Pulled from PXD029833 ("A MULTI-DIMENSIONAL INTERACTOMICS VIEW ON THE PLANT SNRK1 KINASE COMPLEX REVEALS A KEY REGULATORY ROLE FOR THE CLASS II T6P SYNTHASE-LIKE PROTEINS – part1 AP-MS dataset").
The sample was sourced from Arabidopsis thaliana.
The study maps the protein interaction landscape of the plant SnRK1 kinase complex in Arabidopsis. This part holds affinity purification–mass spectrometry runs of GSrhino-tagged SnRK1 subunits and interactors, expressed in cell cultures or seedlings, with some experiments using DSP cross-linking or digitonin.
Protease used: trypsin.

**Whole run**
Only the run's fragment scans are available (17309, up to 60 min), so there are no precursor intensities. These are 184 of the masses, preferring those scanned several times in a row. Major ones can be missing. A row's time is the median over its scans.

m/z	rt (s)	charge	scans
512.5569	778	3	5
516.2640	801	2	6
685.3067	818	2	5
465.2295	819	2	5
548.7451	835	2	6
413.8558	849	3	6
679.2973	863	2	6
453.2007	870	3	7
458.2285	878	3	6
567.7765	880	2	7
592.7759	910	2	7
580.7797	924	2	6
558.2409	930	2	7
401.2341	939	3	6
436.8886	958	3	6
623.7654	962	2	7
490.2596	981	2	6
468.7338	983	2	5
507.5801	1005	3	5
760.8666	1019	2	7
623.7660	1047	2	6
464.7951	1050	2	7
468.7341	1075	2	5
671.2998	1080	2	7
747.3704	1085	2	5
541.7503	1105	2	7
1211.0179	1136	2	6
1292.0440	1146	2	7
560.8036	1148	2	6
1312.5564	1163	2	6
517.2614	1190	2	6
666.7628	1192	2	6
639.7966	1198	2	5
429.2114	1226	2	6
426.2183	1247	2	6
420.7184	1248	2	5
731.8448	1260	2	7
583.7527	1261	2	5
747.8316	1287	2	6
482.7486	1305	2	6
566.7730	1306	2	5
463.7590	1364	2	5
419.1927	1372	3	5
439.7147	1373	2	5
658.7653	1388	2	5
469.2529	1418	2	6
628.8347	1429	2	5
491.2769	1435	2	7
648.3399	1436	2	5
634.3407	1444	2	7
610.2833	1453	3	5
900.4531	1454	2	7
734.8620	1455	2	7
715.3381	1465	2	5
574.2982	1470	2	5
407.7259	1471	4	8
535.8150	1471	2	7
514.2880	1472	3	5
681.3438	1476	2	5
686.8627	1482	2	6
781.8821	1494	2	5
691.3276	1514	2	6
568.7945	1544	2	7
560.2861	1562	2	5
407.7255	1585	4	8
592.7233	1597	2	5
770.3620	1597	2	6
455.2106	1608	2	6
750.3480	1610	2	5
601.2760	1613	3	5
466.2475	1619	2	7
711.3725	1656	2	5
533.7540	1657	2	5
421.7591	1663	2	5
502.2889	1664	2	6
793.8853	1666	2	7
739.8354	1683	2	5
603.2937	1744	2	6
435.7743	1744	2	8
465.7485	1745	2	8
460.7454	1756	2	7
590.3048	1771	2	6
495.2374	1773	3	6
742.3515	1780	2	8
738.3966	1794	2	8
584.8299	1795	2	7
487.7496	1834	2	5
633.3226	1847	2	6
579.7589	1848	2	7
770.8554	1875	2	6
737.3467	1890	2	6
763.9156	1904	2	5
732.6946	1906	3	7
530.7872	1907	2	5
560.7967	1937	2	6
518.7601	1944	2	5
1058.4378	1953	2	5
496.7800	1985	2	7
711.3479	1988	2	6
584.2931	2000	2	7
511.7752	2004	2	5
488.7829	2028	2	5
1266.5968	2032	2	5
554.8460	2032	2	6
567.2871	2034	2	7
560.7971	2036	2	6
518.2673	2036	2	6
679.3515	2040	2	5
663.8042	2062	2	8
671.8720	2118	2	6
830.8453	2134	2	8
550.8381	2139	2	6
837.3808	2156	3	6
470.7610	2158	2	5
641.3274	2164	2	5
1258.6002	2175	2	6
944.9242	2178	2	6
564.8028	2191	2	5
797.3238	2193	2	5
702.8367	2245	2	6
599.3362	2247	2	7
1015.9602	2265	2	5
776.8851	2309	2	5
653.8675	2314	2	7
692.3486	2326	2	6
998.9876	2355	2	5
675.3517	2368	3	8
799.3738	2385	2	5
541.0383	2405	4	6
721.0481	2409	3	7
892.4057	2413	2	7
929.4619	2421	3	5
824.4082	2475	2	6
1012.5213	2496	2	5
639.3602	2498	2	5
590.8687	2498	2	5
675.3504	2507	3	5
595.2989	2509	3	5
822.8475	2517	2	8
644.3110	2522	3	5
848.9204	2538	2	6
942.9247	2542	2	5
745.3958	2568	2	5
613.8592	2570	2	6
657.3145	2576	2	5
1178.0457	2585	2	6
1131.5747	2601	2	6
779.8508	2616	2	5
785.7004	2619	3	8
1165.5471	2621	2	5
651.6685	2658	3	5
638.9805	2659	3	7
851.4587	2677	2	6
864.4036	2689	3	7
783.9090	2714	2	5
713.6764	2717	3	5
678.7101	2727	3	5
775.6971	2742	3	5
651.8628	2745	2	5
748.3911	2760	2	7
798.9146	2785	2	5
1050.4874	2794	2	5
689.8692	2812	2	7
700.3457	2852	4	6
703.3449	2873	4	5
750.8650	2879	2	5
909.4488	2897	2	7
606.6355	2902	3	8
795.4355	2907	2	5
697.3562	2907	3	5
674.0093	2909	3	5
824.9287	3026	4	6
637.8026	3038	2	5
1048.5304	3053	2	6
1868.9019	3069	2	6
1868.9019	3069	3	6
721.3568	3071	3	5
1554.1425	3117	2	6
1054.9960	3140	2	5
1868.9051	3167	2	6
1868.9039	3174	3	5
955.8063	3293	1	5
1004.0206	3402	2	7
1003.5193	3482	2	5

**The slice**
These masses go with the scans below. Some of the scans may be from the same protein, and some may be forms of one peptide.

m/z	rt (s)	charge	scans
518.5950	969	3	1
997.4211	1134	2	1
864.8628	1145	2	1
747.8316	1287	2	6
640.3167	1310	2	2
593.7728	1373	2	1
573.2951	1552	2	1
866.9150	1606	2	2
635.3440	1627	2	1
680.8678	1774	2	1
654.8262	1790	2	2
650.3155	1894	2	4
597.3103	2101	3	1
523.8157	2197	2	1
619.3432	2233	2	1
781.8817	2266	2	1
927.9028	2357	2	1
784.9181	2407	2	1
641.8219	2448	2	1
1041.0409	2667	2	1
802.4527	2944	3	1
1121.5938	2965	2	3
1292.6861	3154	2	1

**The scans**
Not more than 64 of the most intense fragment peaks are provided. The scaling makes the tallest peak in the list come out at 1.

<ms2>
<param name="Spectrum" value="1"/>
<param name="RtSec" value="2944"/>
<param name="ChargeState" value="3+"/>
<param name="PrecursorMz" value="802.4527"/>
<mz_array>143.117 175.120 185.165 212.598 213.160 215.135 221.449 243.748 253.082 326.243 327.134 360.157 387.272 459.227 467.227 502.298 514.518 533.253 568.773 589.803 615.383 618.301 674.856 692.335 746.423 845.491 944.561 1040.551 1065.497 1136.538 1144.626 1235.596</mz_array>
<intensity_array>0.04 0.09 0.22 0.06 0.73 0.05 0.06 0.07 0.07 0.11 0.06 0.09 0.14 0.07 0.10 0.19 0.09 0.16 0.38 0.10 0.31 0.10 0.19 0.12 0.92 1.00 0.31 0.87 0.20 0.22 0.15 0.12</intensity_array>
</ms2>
Ranking:
1) VLIPVAHGTEPFEAVVMIDVLR	very likely, 90%
Peak assignments: 175.120 y(1); 185.165 a(2); 213.160 b(2); 326.243 b(3); 360.157 int MID; 387.272 y(3); 459.227 int VMID; 502.298 y(4); 615.383 y(5); 746.423 y(6); 845.491 y(7); 944.561 y(8); 1040.551 y(19)(2+)

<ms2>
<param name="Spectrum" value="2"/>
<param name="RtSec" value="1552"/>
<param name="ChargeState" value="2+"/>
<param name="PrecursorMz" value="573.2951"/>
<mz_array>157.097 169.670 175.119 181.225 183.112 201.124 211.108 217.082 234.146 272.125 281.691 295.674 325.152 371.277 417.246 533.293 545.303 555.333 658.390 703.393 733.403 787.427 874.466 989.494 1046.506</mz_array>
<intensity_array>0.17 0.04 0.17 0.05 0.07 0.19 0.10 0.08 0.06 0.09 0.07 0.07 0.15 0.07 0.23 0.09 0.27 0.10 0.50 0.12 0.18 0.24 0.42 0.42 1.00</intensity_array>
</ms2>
Ranking:
1) VGDSELQLER	near certain, 99%
Peak assignments: 157.097 b(2); 175.119 y(1); 217.082 int SE; 272.125 b(3); 417.246 y(3); 545.303 y(4); 658.390 y(5); 787.427 y(6); 874.466 y(7); 989.494 y(8); 1046.506 y(9)

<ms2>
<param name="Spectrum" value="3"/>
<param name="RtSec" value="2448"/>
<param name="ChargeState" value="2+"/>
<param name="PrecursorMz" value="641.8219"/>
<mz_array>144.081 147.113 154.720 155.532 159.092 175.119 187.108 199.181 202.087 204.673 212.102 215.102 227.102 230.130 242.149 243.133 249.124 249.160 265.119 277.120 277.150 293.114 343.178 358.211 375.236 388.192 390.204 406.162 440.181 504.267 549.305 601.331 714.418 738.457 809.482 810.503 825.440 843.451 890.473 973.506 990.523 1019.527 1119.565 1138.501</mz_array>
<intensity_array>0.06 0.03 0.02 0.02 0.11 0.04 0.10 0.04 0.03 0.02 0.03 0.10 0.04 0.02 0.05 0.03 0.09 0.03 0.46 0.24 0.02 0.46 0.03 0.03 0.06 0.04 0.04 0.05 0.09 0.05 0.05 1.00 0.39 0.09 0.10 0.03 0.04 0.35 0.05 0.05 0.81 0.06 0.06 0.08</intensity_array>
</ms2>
Ranking:
1) YEFELPELSR	near certain, 99%
Peak assignments: 175.119 y(1); 227.102 int PE; 243.133 int EL; 249.124 int EF-CO; 265.119 a(2); 277.120 int EF; 293.114 b(2); 358.211 y(3)-NH3; 375.236 y(3); 390.204 int FEL; 406.162 int EFE; 440.181 b(3); 601.331 y(5); 714.418 y(6); 825.440 y(7)-H2O; 843.451 y(7); 973.506 y(8)-NH3; 990.523 y(8); 1119.565 y(9)

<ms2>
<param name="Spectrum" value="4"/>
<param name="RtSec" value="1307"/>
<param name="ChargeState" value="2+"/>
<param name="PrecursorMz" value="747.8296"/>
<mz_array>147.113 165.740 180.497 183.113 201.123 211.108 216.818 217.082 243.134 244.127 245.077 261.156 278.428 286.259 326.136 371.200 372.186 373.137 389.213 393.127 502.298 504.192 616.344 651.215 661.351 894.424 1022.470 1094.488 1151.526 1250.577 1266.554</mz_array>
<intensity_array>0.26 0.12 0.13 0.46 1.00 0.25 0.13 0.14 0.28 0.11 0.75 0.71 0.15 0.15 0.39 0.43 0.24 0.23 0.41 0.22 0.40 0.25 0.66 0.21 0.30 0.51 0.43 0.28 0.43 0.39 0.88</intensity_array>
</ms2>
Ranking:
1) EVDEQM[Oxidation]MNIQNK	toss-up, 55%
2) EVDEQMM[Oxidation]NIQNK	toss-up, 45%
The peaks do not settle the modification site.
Peak assignments (first sequence): 147.113 y(1); 201.123 a(2); 211.108 b(2)-H2O; 217.082 int DE-CO; 244.127 y(2)-NH3; 245.077 int DE; 261.156 y(2); 326.136 b(3)-H2O; 372.186 y(3)-NH3; 373.137 int DEQ; 389.213 y(3); 393.127 int M[Oxidation]MN; 502.298 y(4); 616.344 y(5); 894.424 y(7); 1022.470 y(8); 1151.526 y(9); 1266.554 y(10)

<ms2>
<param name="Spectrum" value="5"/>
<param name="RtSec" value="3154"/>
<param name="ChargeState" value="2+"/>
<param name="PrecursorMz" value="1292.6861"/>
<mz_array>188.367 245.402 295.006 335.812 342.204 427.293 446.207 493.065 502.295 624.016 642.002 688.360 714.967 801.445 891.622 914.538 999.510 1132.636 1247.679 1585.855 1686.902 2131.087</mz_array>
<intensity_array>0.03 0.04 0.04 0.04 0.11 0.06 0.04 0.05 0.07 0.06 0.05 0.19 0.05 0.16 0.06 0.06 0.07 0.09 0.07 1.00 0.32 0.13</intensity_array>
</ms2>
Ranking:
1) LLDIADEQTPLQDAFLLADDVLR	very likely, 90%
Peak assignments: 342.204 b(3); 502.295 y(4); 688.360 y(6); 801.445 y(7); 914.538 y(8); 999.510 b(9); 1132.636 y(10); 1247.679 y(11); 1585.855 y(14); 1686.902 y(15)

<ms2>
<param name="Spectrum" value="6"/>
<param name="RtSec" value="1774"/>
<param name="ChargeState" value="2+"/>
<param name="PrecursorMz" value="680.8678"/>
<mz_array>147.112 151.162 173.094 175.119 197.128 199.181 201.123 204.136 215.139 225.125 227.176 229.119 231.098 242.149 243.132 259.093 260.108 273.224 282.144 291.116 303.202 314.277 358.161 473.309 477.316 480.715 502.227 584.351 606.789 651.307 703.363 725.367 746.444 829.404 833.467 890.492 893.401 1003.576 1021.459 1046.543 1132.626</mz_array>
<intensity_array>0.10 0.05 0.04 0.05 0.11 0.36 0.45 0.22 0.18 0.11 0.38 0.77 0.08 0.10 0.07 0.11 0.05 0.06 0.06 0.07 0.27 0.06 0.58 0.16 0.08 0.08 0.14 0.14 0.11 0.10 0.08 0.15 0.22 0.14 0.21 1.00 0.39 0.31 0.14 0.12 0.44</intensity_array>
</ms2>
Ranking:
1) VEELGSSSVAVVGK	near certain, 99%
Peak assignments: 147.112 y(1); 201.123 a(2); 204.136 y(2); 215.139 int EL-CO; 225.125 int EL-H2O; 229.119 b(2); 231.098 int EE-CO; 243.132 int EL; 259.093 int EE; 303.202 y(3); 358.161 b(3); 473.309 y(5); 746.444 y(8); 833.467 y(9); 890.492 y(10); 1003.576 y(11); 1132.626 y(12)

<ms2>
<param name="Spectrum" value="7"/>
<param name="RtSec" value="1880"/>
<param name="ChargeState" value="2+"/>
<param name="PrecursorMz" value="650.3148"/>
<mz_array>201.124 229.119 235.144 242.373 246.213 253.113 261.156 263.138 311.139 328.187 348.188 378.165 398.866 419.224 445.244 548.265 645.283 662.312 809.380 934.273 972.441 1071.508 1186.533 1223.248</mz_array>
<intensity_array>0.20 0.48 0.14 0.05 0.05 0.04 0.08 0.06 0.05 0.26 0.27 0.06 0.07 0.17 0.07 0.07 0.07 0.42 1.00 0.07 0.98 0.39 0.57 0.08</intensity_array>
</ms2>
Ranking:
1) IDVYFNEASGGK	near certain, 99%
Peak assignments: 201.124 a(2); 229.119 b(2); 235.144 int VY-CO; 261.156 y(3); 263.138 int VY; 311.139 int YF; 328.187 b(3); 348.188 y(4); 378.165 int DVY; 419.224 y(5); 548.265 y(6); 645.283 y(7)-NH3; 662.312 y(7); 809.380 y(8); 972.441 y(9); 1071.508 y(10); 1186.533 y(11)

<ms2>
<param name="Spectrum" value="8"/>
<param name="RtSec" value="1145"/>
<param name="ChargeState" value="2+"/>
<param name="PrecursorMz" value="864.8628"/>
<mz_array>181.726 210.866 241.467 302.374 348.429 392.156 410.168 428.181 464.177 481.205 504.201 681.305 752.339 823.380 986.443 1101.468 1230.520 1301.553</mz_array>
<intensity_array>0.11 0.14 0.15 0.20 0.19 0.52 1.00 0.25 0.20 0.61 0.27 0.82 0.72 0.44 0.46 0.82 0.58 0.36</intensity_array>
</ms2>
Ranking:
1) [Gln->pyro-Glu]-QNTTAEDYAAGSSESSK	very likely, 90%
Peak assignments: 410.168 b(4)-H2O; 428.181 b(4); 481.205 b(5)-H2O; 681.305 y(7); 752.339 y(8); 823.380 y(9); 986.443 y(10); 1101.468 y(11); 1230.520 y(12); 1301.553 y(13)

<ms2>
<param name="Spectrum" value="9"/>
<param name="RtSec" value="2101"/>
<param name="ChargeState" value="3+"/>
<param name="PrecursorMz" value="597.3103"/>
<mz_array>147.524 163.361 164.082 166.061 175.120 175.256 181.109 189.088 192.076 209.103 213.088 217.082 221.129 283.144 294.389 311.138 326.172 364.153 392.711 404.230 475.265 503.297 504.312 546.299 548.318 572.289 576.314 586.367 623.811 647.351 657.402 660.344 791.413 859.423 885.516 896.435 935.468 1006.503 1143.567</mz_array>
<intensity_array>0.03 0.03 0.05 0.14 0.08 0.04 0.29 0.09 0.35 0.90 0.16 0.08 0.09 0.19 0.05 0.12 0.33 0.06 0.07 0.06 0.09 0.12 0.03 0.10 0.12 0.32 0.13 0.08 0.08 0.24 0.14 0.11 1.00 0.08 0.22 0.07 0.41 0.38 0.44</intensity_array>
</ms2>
Ranking:
1) AHPDLIHAFQNAAATGR	near certain, 99%
Peak assignments: 175.120 y(1); 181.109 a(2); 209.103 b(2); 213.088 int PD; 326.172 int PDL; 392.711 b(7)(2+); 404.230 y(4); 475.265 y(5); 546.299 y(6); 572.289 y(11)(2+); 576.314 int PDLIH; 647.351 b(6); 660.344 y(7); 791.413 y(15)(2+); 935.468 y(9); 1006.503 y(10); 1143.567 y(11)

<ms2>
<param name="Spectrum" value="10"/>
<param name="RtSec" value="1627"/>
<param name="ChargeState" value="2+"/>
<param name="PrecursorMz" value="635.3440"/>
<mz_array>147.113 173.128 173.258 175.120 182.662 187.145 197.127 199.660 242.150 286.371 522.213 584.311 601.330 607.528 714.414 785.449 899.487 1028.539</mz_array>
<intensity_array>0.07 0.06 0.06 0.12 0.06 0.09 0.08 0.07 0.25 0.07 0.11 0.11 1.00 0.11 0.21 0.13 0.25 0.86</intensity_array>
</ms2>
Ranking:
1) LQENAIPVTER	near certain, 99%
Peak assignments: 175.120 y(1); 197.127 int PV; 242.150 b(2); 584.311 y(5)-NH3; 601.330 y(5); 714.414 y(6); 785.449 y(7); 899.487 y(8); 1028.539 y(9)

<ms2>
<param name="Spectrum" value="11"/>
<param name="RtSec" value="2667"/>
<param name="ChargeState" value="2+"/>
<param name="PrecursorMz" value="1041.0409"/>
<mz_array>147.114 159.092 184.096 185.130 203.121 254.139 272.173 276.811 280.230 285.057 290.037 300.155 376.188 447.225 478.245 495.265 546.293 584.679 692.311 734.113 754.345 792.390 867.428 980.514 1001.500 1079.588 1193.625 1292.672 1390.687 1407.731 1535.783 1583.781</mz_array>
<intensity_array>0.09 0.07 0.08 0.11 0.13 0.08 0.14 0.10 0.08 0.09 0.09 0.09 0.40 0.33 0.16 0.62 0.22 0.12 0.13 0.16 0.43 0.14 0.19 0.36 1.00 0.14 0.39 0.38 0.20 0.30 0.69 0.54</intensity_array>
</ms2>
Ranking:
1) FDLAVQDVNVLLGSDPNHK	near certain, 99%
Peak assignments: 147.114 y(1); 185.130 int LA; 300.155 int DLA; 376.188 b(3); 447.225 b(4); 478.245 y(4)-NH3; 495.265 y(4); 546.293 b(5); 754.345 y(7); 867.428 y(8); 980.514 y(9); 1079.588 y(10); 1193.625 y(11); 1292.672 y(12); 1390.687 y(13)-NH3; 1407.731 y(13); 1535.783 y(14)

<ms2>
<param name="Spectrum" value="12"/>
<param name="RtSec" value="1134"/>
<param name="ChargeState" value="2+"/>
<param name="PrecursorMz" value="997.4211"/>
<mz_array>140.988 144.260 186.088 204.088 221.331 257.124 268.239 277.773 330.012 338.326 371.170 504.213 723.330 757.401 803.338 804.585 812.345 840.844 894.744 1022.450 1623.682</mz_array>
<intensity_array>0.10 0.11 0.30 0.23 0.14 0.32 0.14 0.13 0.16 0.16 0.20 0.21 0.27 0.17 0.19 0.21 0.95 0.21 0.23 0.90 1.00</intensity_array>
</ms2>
Ranking:
1) NAANPSSDNTPSDSGDVMSK	very likely, 90%
Peak assignments: 186.088 b(2); 257.124 b(3); 371.170 b(4); 723.330 y(7); 803.338 y(16)-H2O(2+); 812.345 y(16)(2+); 1022.450 y(10); 1623.682 y(16)

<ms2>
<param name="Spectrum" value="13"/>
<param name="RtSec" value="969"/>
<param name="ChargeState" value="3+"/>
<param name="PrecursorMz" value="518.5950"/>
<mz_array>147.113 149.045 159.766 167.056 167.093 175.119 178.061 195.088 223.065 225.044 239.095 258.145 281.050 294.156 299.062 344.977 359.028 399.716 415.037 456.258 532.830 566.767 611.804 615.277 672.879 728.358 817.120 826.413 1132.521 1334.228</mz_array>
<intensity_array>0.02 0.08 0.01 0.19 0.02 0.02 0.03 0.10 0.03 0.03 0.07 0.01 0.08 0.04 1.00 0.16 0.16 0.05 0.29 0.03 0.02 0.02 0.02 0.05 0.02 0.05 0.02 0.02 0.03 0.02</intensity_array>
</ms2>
Ranking:
1) GHVKPGSYLDSHEK	very likely, 90%
Peak assignments: 147.113 y(1); 167.093 a(2); 195.088 b(2); 258.145 y(2)-H2O; 294.156 b(3); 566.767 y(10)(2+); 615.277 y(5); 728.358 y(6); 1132.521 y(10)

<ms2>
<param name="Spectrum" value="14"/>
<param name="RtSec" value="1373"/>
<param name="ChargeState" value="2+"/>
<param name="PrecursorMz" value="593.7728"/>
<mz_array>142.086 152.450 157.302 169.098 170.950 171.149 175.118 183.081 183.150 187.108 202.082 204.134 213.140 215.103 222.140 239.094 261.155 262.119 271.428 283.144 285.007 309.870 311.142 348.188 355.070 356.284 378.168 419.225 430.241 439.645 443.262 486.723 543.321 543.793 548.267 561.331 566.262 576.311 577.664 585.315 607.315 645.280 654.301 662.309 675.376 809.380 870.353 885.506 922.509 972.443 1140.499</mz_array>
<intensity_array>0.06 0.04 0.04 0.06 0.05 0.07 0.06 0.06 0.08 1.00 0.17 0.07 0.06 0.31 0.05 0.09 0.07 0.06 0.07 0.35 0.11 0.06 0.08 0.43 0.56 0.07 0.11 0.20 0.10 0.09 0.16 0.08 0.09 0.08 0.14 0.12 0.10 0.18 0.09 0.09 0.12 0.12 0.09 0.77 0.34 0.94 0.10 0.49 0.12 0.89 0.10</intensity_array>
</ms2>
Compared with scan 7, the neutral mass is about 113.08 Da lighter. Shared peaks include scan 7's y(3), y(4), y(5), y(6), y(7), y(8) and y(9). Moved by the same mass: that scan's b(3) to 215.103 (b(2) here).
Ranking:
1) DVYFNEASGGK	near certain, 99%
Peak assignments: 187.108 a(2); 202.082 int SGG; 204.134 y(2); 215.103 b(2); 261.155 y(3); 262.119 int FN; 348.188 y(4); 378.168 b(3); 419.225 y(5); 486.723 y(9)(2+); 548.267 y(6); 645.280 y(7)-NH3; 662.309 y(7); 809.380 y(8); 972.443 y(9)

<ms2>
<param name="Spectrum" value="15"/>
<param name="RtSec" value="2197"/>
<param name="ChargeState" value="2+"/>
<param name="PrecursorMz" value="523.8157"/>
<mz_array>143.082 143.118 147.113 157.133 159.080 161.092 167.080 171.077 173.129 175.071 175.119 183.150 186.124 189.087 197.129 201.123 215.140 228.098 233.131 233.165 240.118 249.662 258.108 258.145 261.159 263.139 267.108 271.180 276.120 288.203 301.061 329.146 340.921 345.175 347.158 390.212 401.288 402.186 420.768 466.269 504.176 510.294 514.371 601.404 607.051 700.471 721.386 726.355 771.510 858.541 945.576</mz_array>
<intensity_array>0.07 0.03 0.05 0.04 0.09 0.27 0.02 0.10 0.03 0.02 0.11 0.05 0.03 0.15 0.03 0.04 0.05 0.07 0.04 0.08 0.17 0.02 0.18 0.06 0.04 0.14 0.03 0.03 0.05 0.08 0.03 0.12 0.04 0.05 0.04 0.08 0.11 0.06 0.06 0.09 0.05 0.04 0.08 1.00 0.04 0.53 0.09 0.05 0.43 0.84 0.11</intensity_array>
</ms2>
Ranking:
1) TSSAVSLILR	near certain, 99%
Peak assignments: 161.092 a(2); 171.077 b(2)-H2O; 173.129 int SL-CO; 175.071 int SS; 175.119 y(1); 189.087 b(2); 201.123 int SL; 258.108 b(3)-H2O; 258.145 int SAV; 271.180 y(2)-NH3; 276.120 b(3); 288.203 y(2); 329.146 b(4)-H2O; 345.175 int SSAV; 347.158 b(4); 401.288 y(3); 420.768 y(8)-H2O(2+); 514.371 y(4); 601.404 y(5); 700.471 y(6); 771.510 y(7); 858.541 y(8); 945.576 y(9)

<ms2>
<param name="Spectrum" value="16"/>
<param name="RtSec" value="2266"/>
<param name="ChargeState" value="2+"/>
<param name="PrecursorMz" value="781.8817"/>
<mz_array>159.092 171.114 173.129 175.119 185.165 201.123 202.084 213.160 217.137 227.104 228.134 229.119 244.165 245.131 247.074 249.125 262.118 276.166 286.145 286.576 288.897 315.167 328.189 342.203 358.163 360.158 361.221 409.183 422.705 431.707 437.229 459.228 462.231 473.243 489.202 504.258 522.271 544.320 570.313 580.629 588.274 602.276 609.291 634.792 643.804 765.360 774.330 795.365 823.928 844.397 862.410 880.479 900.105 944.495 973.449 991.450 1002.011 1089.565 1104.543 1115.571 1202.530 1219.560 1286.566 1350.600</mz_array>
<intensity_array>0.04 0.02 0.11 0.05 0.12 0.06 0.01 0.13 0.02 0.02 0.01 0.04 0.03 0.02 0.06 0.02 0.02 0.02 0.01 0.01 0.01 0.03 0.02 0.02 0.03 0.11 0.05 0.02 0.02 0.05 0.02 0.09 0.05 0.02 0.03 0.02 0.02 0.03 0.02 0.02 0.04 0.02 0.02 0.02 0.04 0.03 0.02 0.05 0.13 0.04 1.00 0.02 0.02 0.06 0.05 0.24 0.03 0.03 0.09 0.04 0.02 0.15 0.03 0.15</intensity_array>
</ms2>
Ranking:
1) VLMDLEPGTMDSVR	near certain, 99%
Peak assignments: 175.119 y(1); 185.165 a(2); 201.123 int DL-CO; 213.160 b(2); 217.137 int LM-CO; 227.104 int EP; 229.119 int DL; 245.131 int LM; 247.074 int MD; 358.163 int DLE; 360.158 int LMD; 361.221 y(3); 422.705 y(8)-H2O(2+); 431.707 y(8)(2+); 459.228 b(4); 473.243 int LMDL; 489.202 int MDLE; 765.360 y(7); 844.397 y(8)-H2O; 862.410 y(8); 973.449 y(9)-H2O; 991.450 y(9); 1104.543 y(10); 1202.530 b(11); 1219.560 y(11); 1350.600 y(12)

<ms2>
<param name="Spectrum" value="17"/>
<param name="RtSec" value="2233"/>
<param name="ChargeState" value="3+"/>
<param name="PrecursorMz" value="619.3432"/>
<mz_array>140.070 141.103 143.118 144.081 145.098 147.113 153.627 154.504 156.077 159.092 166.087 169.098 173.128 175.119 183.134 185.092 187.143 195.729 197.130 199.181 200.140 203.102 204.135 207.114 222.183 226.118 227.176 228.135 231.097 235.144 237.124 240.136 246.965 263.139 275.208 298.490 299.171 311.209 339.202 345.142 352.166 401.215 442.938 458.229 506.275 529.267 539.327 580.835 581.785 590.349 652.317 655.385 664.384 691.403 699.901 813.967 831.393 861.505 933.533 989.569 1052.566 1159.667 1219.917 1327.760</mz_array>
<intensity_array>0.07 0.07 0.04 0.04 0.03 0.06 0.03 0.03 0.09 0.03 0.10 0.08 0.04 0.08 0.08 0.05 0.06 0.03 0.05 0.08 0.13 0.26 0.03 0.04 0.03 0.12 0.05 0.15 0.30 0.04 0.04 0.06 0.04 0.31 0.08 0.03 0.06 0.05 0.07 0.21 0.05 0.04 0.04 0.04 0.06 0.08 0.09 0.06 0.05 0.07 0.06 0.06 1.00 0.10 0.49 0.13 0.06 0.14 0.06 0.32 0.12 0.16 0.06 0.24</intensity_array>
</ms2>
Ranking:
1) TENLAPAGLGAGLTSLDKK	near certain, 99%
Peak assignments: 141.103 int AP-CO; 147.113 y(1); 169.098 int AP; 200.140 int NL-CO; 203.102 a(2); 226.118 int PAG; 228.135 int NL; 231.097 b(2); 240.136 int APA; 275.208 y(2); 299.171 int NLA; 339.202 int PAGL; 345.142 b(3); 458.229 b(4); 529.267 b(5); 590.349 y(5); 655.385 y(14)-H2O(2+); 664.384 y(14)(2+); 691.403 y(6); 699.901 y(15)(2+); 861.505 y(8); 989.569 y(10); 1159.667 y(12); 1327.760 y(14)

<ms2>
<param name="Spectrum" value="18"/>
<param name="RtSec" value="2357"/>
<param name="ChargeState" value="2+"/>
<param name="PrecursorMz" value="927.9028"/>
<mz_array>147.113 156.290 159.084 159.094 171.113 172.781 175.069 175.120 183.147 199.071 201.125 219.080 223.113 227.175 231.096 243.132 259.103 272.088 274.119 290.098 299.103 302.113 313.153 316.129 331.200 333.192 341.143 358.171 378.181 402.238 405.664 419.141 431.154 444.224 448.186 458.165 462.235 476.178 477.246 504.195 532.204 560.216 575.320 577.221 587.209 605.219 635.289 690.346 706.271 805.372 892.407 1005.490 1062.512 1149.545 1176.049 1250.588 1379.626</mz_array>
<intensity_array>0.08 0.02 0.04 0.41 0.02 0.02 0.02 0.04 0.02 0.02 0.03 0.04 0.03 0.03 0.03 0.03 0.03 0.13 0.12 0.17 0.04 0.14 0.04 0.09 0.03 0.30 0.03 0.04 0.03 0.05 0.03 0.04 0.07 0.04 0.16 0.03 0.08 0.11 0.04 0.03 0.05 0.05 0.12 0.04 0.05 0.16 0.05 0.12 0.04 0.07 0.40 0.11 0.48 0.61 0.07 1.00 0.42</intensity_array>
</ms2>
Ranking:
1) SSDWETSGLSDDLEWK	near certain, 99%
Peak assignments: 147.113 y(1); 159.094 W immonium; 171.113 int GL; 175.069 b(2); 201.125 int LS; 231.096 int ET; 243.132 int LE; 272.088 b(3)-H2O; 274.119 int DW-CO; 290.098 b(3); 302.113 int DW; 316.129 int WE; 333.192 y(2); 431.154 int DWE; 444.224 y(3)-H2O; 448.186 a(4); 458.165 b(4)-H2O; 462.235 y(3); 476.178 b(4); 532.204 int DWET; 575.320 y(4); 577.221 a(5); 587.209 b(5)-H2O; 605.219 b(5); 690.346 y(5); 706.271 b(6); 805.372 y(6); 892.407 y(7); 1005.490 y(8); 1062.512 y(9); 1149.545 y(10); 1250.588 y(11); 1379.626 y(12)

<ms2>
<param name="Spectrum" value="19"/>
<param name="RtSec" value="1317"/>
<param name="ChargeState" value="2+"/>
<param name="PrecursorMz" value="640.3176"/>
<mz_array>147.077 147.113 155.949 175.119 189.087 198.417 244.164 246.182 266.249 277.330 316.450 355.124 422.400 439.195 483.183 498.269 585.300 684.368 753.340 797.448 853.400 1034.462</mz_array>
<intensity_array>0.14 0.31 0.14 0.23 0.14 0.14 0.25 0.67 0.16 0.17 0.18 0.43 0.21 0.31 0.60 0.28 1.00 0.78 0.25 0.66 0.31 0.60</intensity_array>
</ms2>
Ranking:
1) [Gln->pyro-Glu]-QDQQLVSHDVK	near certain, 99%
Peak assignments: 147.113 y(1); 246.182 y(2); 355.124 b(3); 439.195 int VSHD; 483.183 b(4); 498.269 y(4); 585.300 y(5); 684.368 y(6); 797.448 y(7); 1034.462 b(9)

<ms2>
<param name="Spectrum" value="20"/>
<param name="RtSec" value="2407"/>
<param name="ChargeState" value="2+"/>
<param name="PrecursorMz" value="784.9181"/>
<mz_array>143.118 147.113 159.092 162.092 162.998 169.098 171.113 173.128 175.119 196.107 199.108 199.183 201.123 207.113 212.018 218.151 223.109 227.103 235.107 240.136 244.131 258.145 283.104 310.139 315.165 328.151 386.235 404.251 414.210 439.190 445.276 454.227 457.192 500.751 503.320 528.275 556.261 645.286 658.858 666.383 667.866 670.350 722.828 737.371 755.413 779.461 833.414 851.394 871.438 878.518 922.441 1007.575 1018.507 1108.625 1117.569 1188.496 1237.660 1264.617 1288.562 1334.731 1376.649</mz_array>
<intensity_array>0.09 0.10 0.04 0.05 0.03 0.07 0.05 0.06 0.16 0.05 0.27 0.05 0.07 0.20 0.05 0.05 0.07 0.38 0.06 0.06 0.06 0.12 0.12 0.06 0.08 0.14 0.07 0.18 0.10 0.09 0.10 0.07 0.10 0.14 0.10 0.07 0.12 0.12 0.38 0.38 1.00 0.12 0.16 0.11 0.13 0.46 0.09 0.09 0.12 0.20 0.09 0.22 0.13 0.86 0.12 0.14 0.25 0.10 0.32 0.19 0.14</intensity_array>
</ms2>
Ranking:
1) FSPETEVIYVGSLK	near certain, 99%
Peak assignments: 147.113 y(1); 173.128 int SL-CO; 199.108 int PE-CO; 201.123 int SL; 207.113 a(2); 227.103 int PE; 235.107 b(2); 240.136 int GSL-H2O; 244.131 int VGS; 258.145 int GSL; 310.139 int PET-H2O; 328.151 int PET; 386.235 y(4)-H2O; 404.251 y(4); 457.192 int PETE; 503.320 y(5); 556.261 int PETEV; 658.858 y(12)-H2O(2+); 666.383 y(6); 667.866 y(12)(2+); 779.461 y(7); 878.518 y(8); 1007.575 y(9); 1108.625 y(10); 1237.660 y(11); 1334.731 y(12)

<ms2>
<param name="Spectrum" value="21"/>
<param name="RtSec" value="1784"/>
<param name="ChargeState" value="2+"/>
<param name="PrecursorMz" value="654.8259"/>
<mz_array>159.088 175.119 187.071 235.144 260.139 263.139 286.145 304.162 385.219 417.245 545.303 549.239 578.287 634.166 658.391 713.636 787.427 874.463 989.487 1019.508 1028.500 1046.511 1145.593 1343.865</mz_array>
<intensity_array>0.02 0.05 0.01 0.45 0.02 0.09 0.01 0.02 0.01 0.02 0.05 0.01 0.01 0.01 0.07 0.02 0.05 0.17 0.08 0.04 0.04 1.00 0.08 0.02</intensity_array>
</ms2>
Relative to scan 2, this peptide measures about 163.06 Da heavier. Recurring here: that scan's y(1), y(3), y(4), y(5), y(6), y(7), y(8) and y(9).
Ranking:
1) YVGDSELQLER	near certain, 99%
Peak assignments: 175.119 y(1); 235.144 a(2); 263.139 b(2); 304.162 y(2); 417.245 y(3); 545.303 y(4); 658.391 y(5); 787.427 y(6); 874.463 y(7); 989.487 y(8); 1028.500 y(9)-H2O; 1046.511 y(9)

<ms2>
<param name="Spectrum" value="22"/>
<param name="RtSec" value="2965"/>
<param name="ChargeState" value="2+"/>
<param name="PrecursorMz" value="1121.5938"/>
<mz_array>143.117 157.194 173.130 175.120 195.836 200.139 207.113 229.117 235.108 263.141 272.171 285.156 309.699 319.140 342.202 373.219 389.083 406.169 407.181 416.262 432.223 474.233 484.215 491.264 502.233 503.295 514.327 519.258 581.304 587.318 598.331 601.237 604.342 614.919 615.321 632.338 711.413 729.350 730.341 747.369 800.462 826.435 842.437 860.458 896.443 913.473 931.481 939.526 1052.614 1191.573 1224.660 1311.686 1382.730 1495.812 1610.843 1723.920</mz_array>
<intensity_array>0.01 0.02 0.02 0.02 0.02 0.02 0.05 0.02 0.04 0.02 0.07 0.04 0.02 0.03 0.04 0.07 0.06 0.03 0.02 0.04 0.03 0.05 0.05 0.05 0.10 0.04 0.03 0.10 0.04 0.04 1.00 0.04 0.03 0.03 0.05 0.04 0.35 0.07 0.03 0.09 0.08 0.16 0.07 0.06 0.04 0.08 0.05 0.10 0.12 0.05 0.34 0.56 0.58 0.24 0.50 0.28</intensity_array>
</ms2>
Ranking:
1) SFGNLLDLASGDLLDIPQTPR	near certain, 99%
Peak assignments: 175.120 y(1); 207.113 a(2); 229.117 int LD; 235.108 b(2); 272.171 y(2); 285.156 int GNL; 319.140 int FGN; 342.202 int LLD; 373.219 y(3); 406.169 b(4); 432.223 int FGNL; 491.264 a(5); 502.233 b(5)-NH3; 519.258 b(5); 581.304 y(5)-NH3; 598.331 y(5); 604.342 a(6); 615.321 b(6)-NH3; 632.338 b(6); 711.413 y(6); 729.350 b(7)-H2O; 730.341 b(7)-NH3; 747.369 b(7); 826.435 y(7); 842.437 b(8)-H2O; 860.458 b(8); 913.473 b(9)-H2O; 931.481 b(9); 939.526 y(8); 1052.614 y(9); 1224.660 y(11); 1311.686 y(12); 1382.730 y(13); 1495.812 y(14); 1610.843 y(15); 1723.920 y(16)

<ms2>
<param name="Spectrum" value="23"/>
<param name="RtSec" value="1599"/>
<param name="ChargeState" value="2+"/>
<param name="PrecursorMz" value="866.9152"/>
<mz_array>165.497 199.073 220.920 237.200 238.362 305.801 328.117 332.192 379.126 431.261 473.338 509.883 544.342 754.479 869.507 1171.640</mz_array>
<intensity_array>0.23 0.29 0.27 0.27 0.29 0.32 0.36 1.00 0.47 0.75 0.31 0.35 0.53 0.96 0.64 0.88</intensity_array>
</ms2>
Ranking:
1) EESSESSQDPILVGQK	very likely, 90%
Peak assignments: 328.117 b(3)-H2O; 332.192 y(3); 431.261 y(4); 544.342 y(5); 754.479 y(7); 869.507 y(8)

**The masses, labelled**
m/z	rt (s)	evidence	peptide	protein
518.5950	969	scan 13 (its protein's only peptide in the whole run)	GHVKPGSYLDSHEK	MIF21.13 (rests on one peptide)
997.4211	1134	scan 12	NAANPSSDNTPSDSGDVMSK	GCD1
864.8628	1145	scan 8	[Gln->pyro-Glu]-QNTTAEDYAAGSSESSK	FMT
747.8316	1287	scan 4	EVDEQM[Oxidation]MNIQNK (site uncertain)	TUBB4
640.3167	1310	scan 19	[Gln->pyro-Glu]-QDQQLVSHDVK	60S ribosomal export protein NMD3 (A0A7G2EB84)
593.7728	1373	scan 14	DVYFNEASGGK	TUBB4
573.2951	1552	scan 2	VGDSELQLER	TUBB7
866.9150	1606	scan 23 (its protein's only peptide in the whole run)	EESSESSQDPILVGQK	MNU2 (rests on one peptide)
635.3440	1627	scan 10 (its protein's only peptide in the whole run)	LQENAIPVTER	RBR-type E3 ubiquitin transferase (A0A178U9G7) (rests on one peptide)
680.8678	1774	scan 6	VEELGSSSVAVVGK	CLMP1
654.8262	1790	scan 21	YVGDSELQLER	TUBB7
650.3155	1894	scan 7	IDVYFNEASGGK	TUBB4
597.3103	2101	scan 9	AHPDLIHAFQNAAATGR	FMT
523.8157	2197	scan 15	TSSAVSLILR	CCT1
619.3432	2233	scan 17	TENLAPAGLGAGLTSLDKK	FMT
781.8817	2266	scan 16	VLMDLEPGTMDSVR	TUBB7 (or a close relative)
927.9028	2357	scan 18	SSDWETSGLSDDLEWK	TPS10
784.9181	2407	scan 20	FSPETEVIYVGSLK	TPS10
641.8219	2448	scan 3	YEFELPELSR	FMT
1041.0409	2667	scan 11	FDLAVQDVNVLLGSDPNHK	CLMP1
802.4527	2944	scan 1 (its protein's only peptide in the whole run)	VLIPVAHGTEPFEAVVMIDVLR	DJ1B (rests on one peptide)
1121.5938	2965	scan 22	SFGNLLDLASGDLLDIPQTPR	TPS10
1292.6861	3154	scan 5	LLDIADEQTPLQDAFLLADDVLR	FTSZ1

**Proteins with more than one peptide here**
- Scans 2, 16 and 21: 3 peptides of Tubulin beta-7 chain (TUBB7, P29515). These scans cover residues 36-46 and 64-77 of its 449 residues. 1 of the peptides could also come from a close relative.
- Scans 3, 8, 9 and 17: 4 peptides of Clustered mitochondria protein (FMT, F4J5S1). These scans cover residues 743-759, 961-970, 1275-1291 and 1383-1401 of its 1407 residues.
- Scans 4, 7 and 14: 3 peptides of Tubulin beta-4 chain (TUBB4, P24636). These scans cover residues 47-58 and 325-336 of its 444 residues.
- Scans 6 and 11: 2 peptides of Protein CLMP1 (CLMP1, O48802). These scans cover residues 141-159 and 269-282 of its 751 residues.
- Scans 18, 20 and 22: 3 peptides of Probable alpha,alpha-trehalose-phosphate synthase [UDP-forming] 10 (TPS10, O80738). These scans cover residues 5-25, 98-111 and 667-682 of its 861 residues.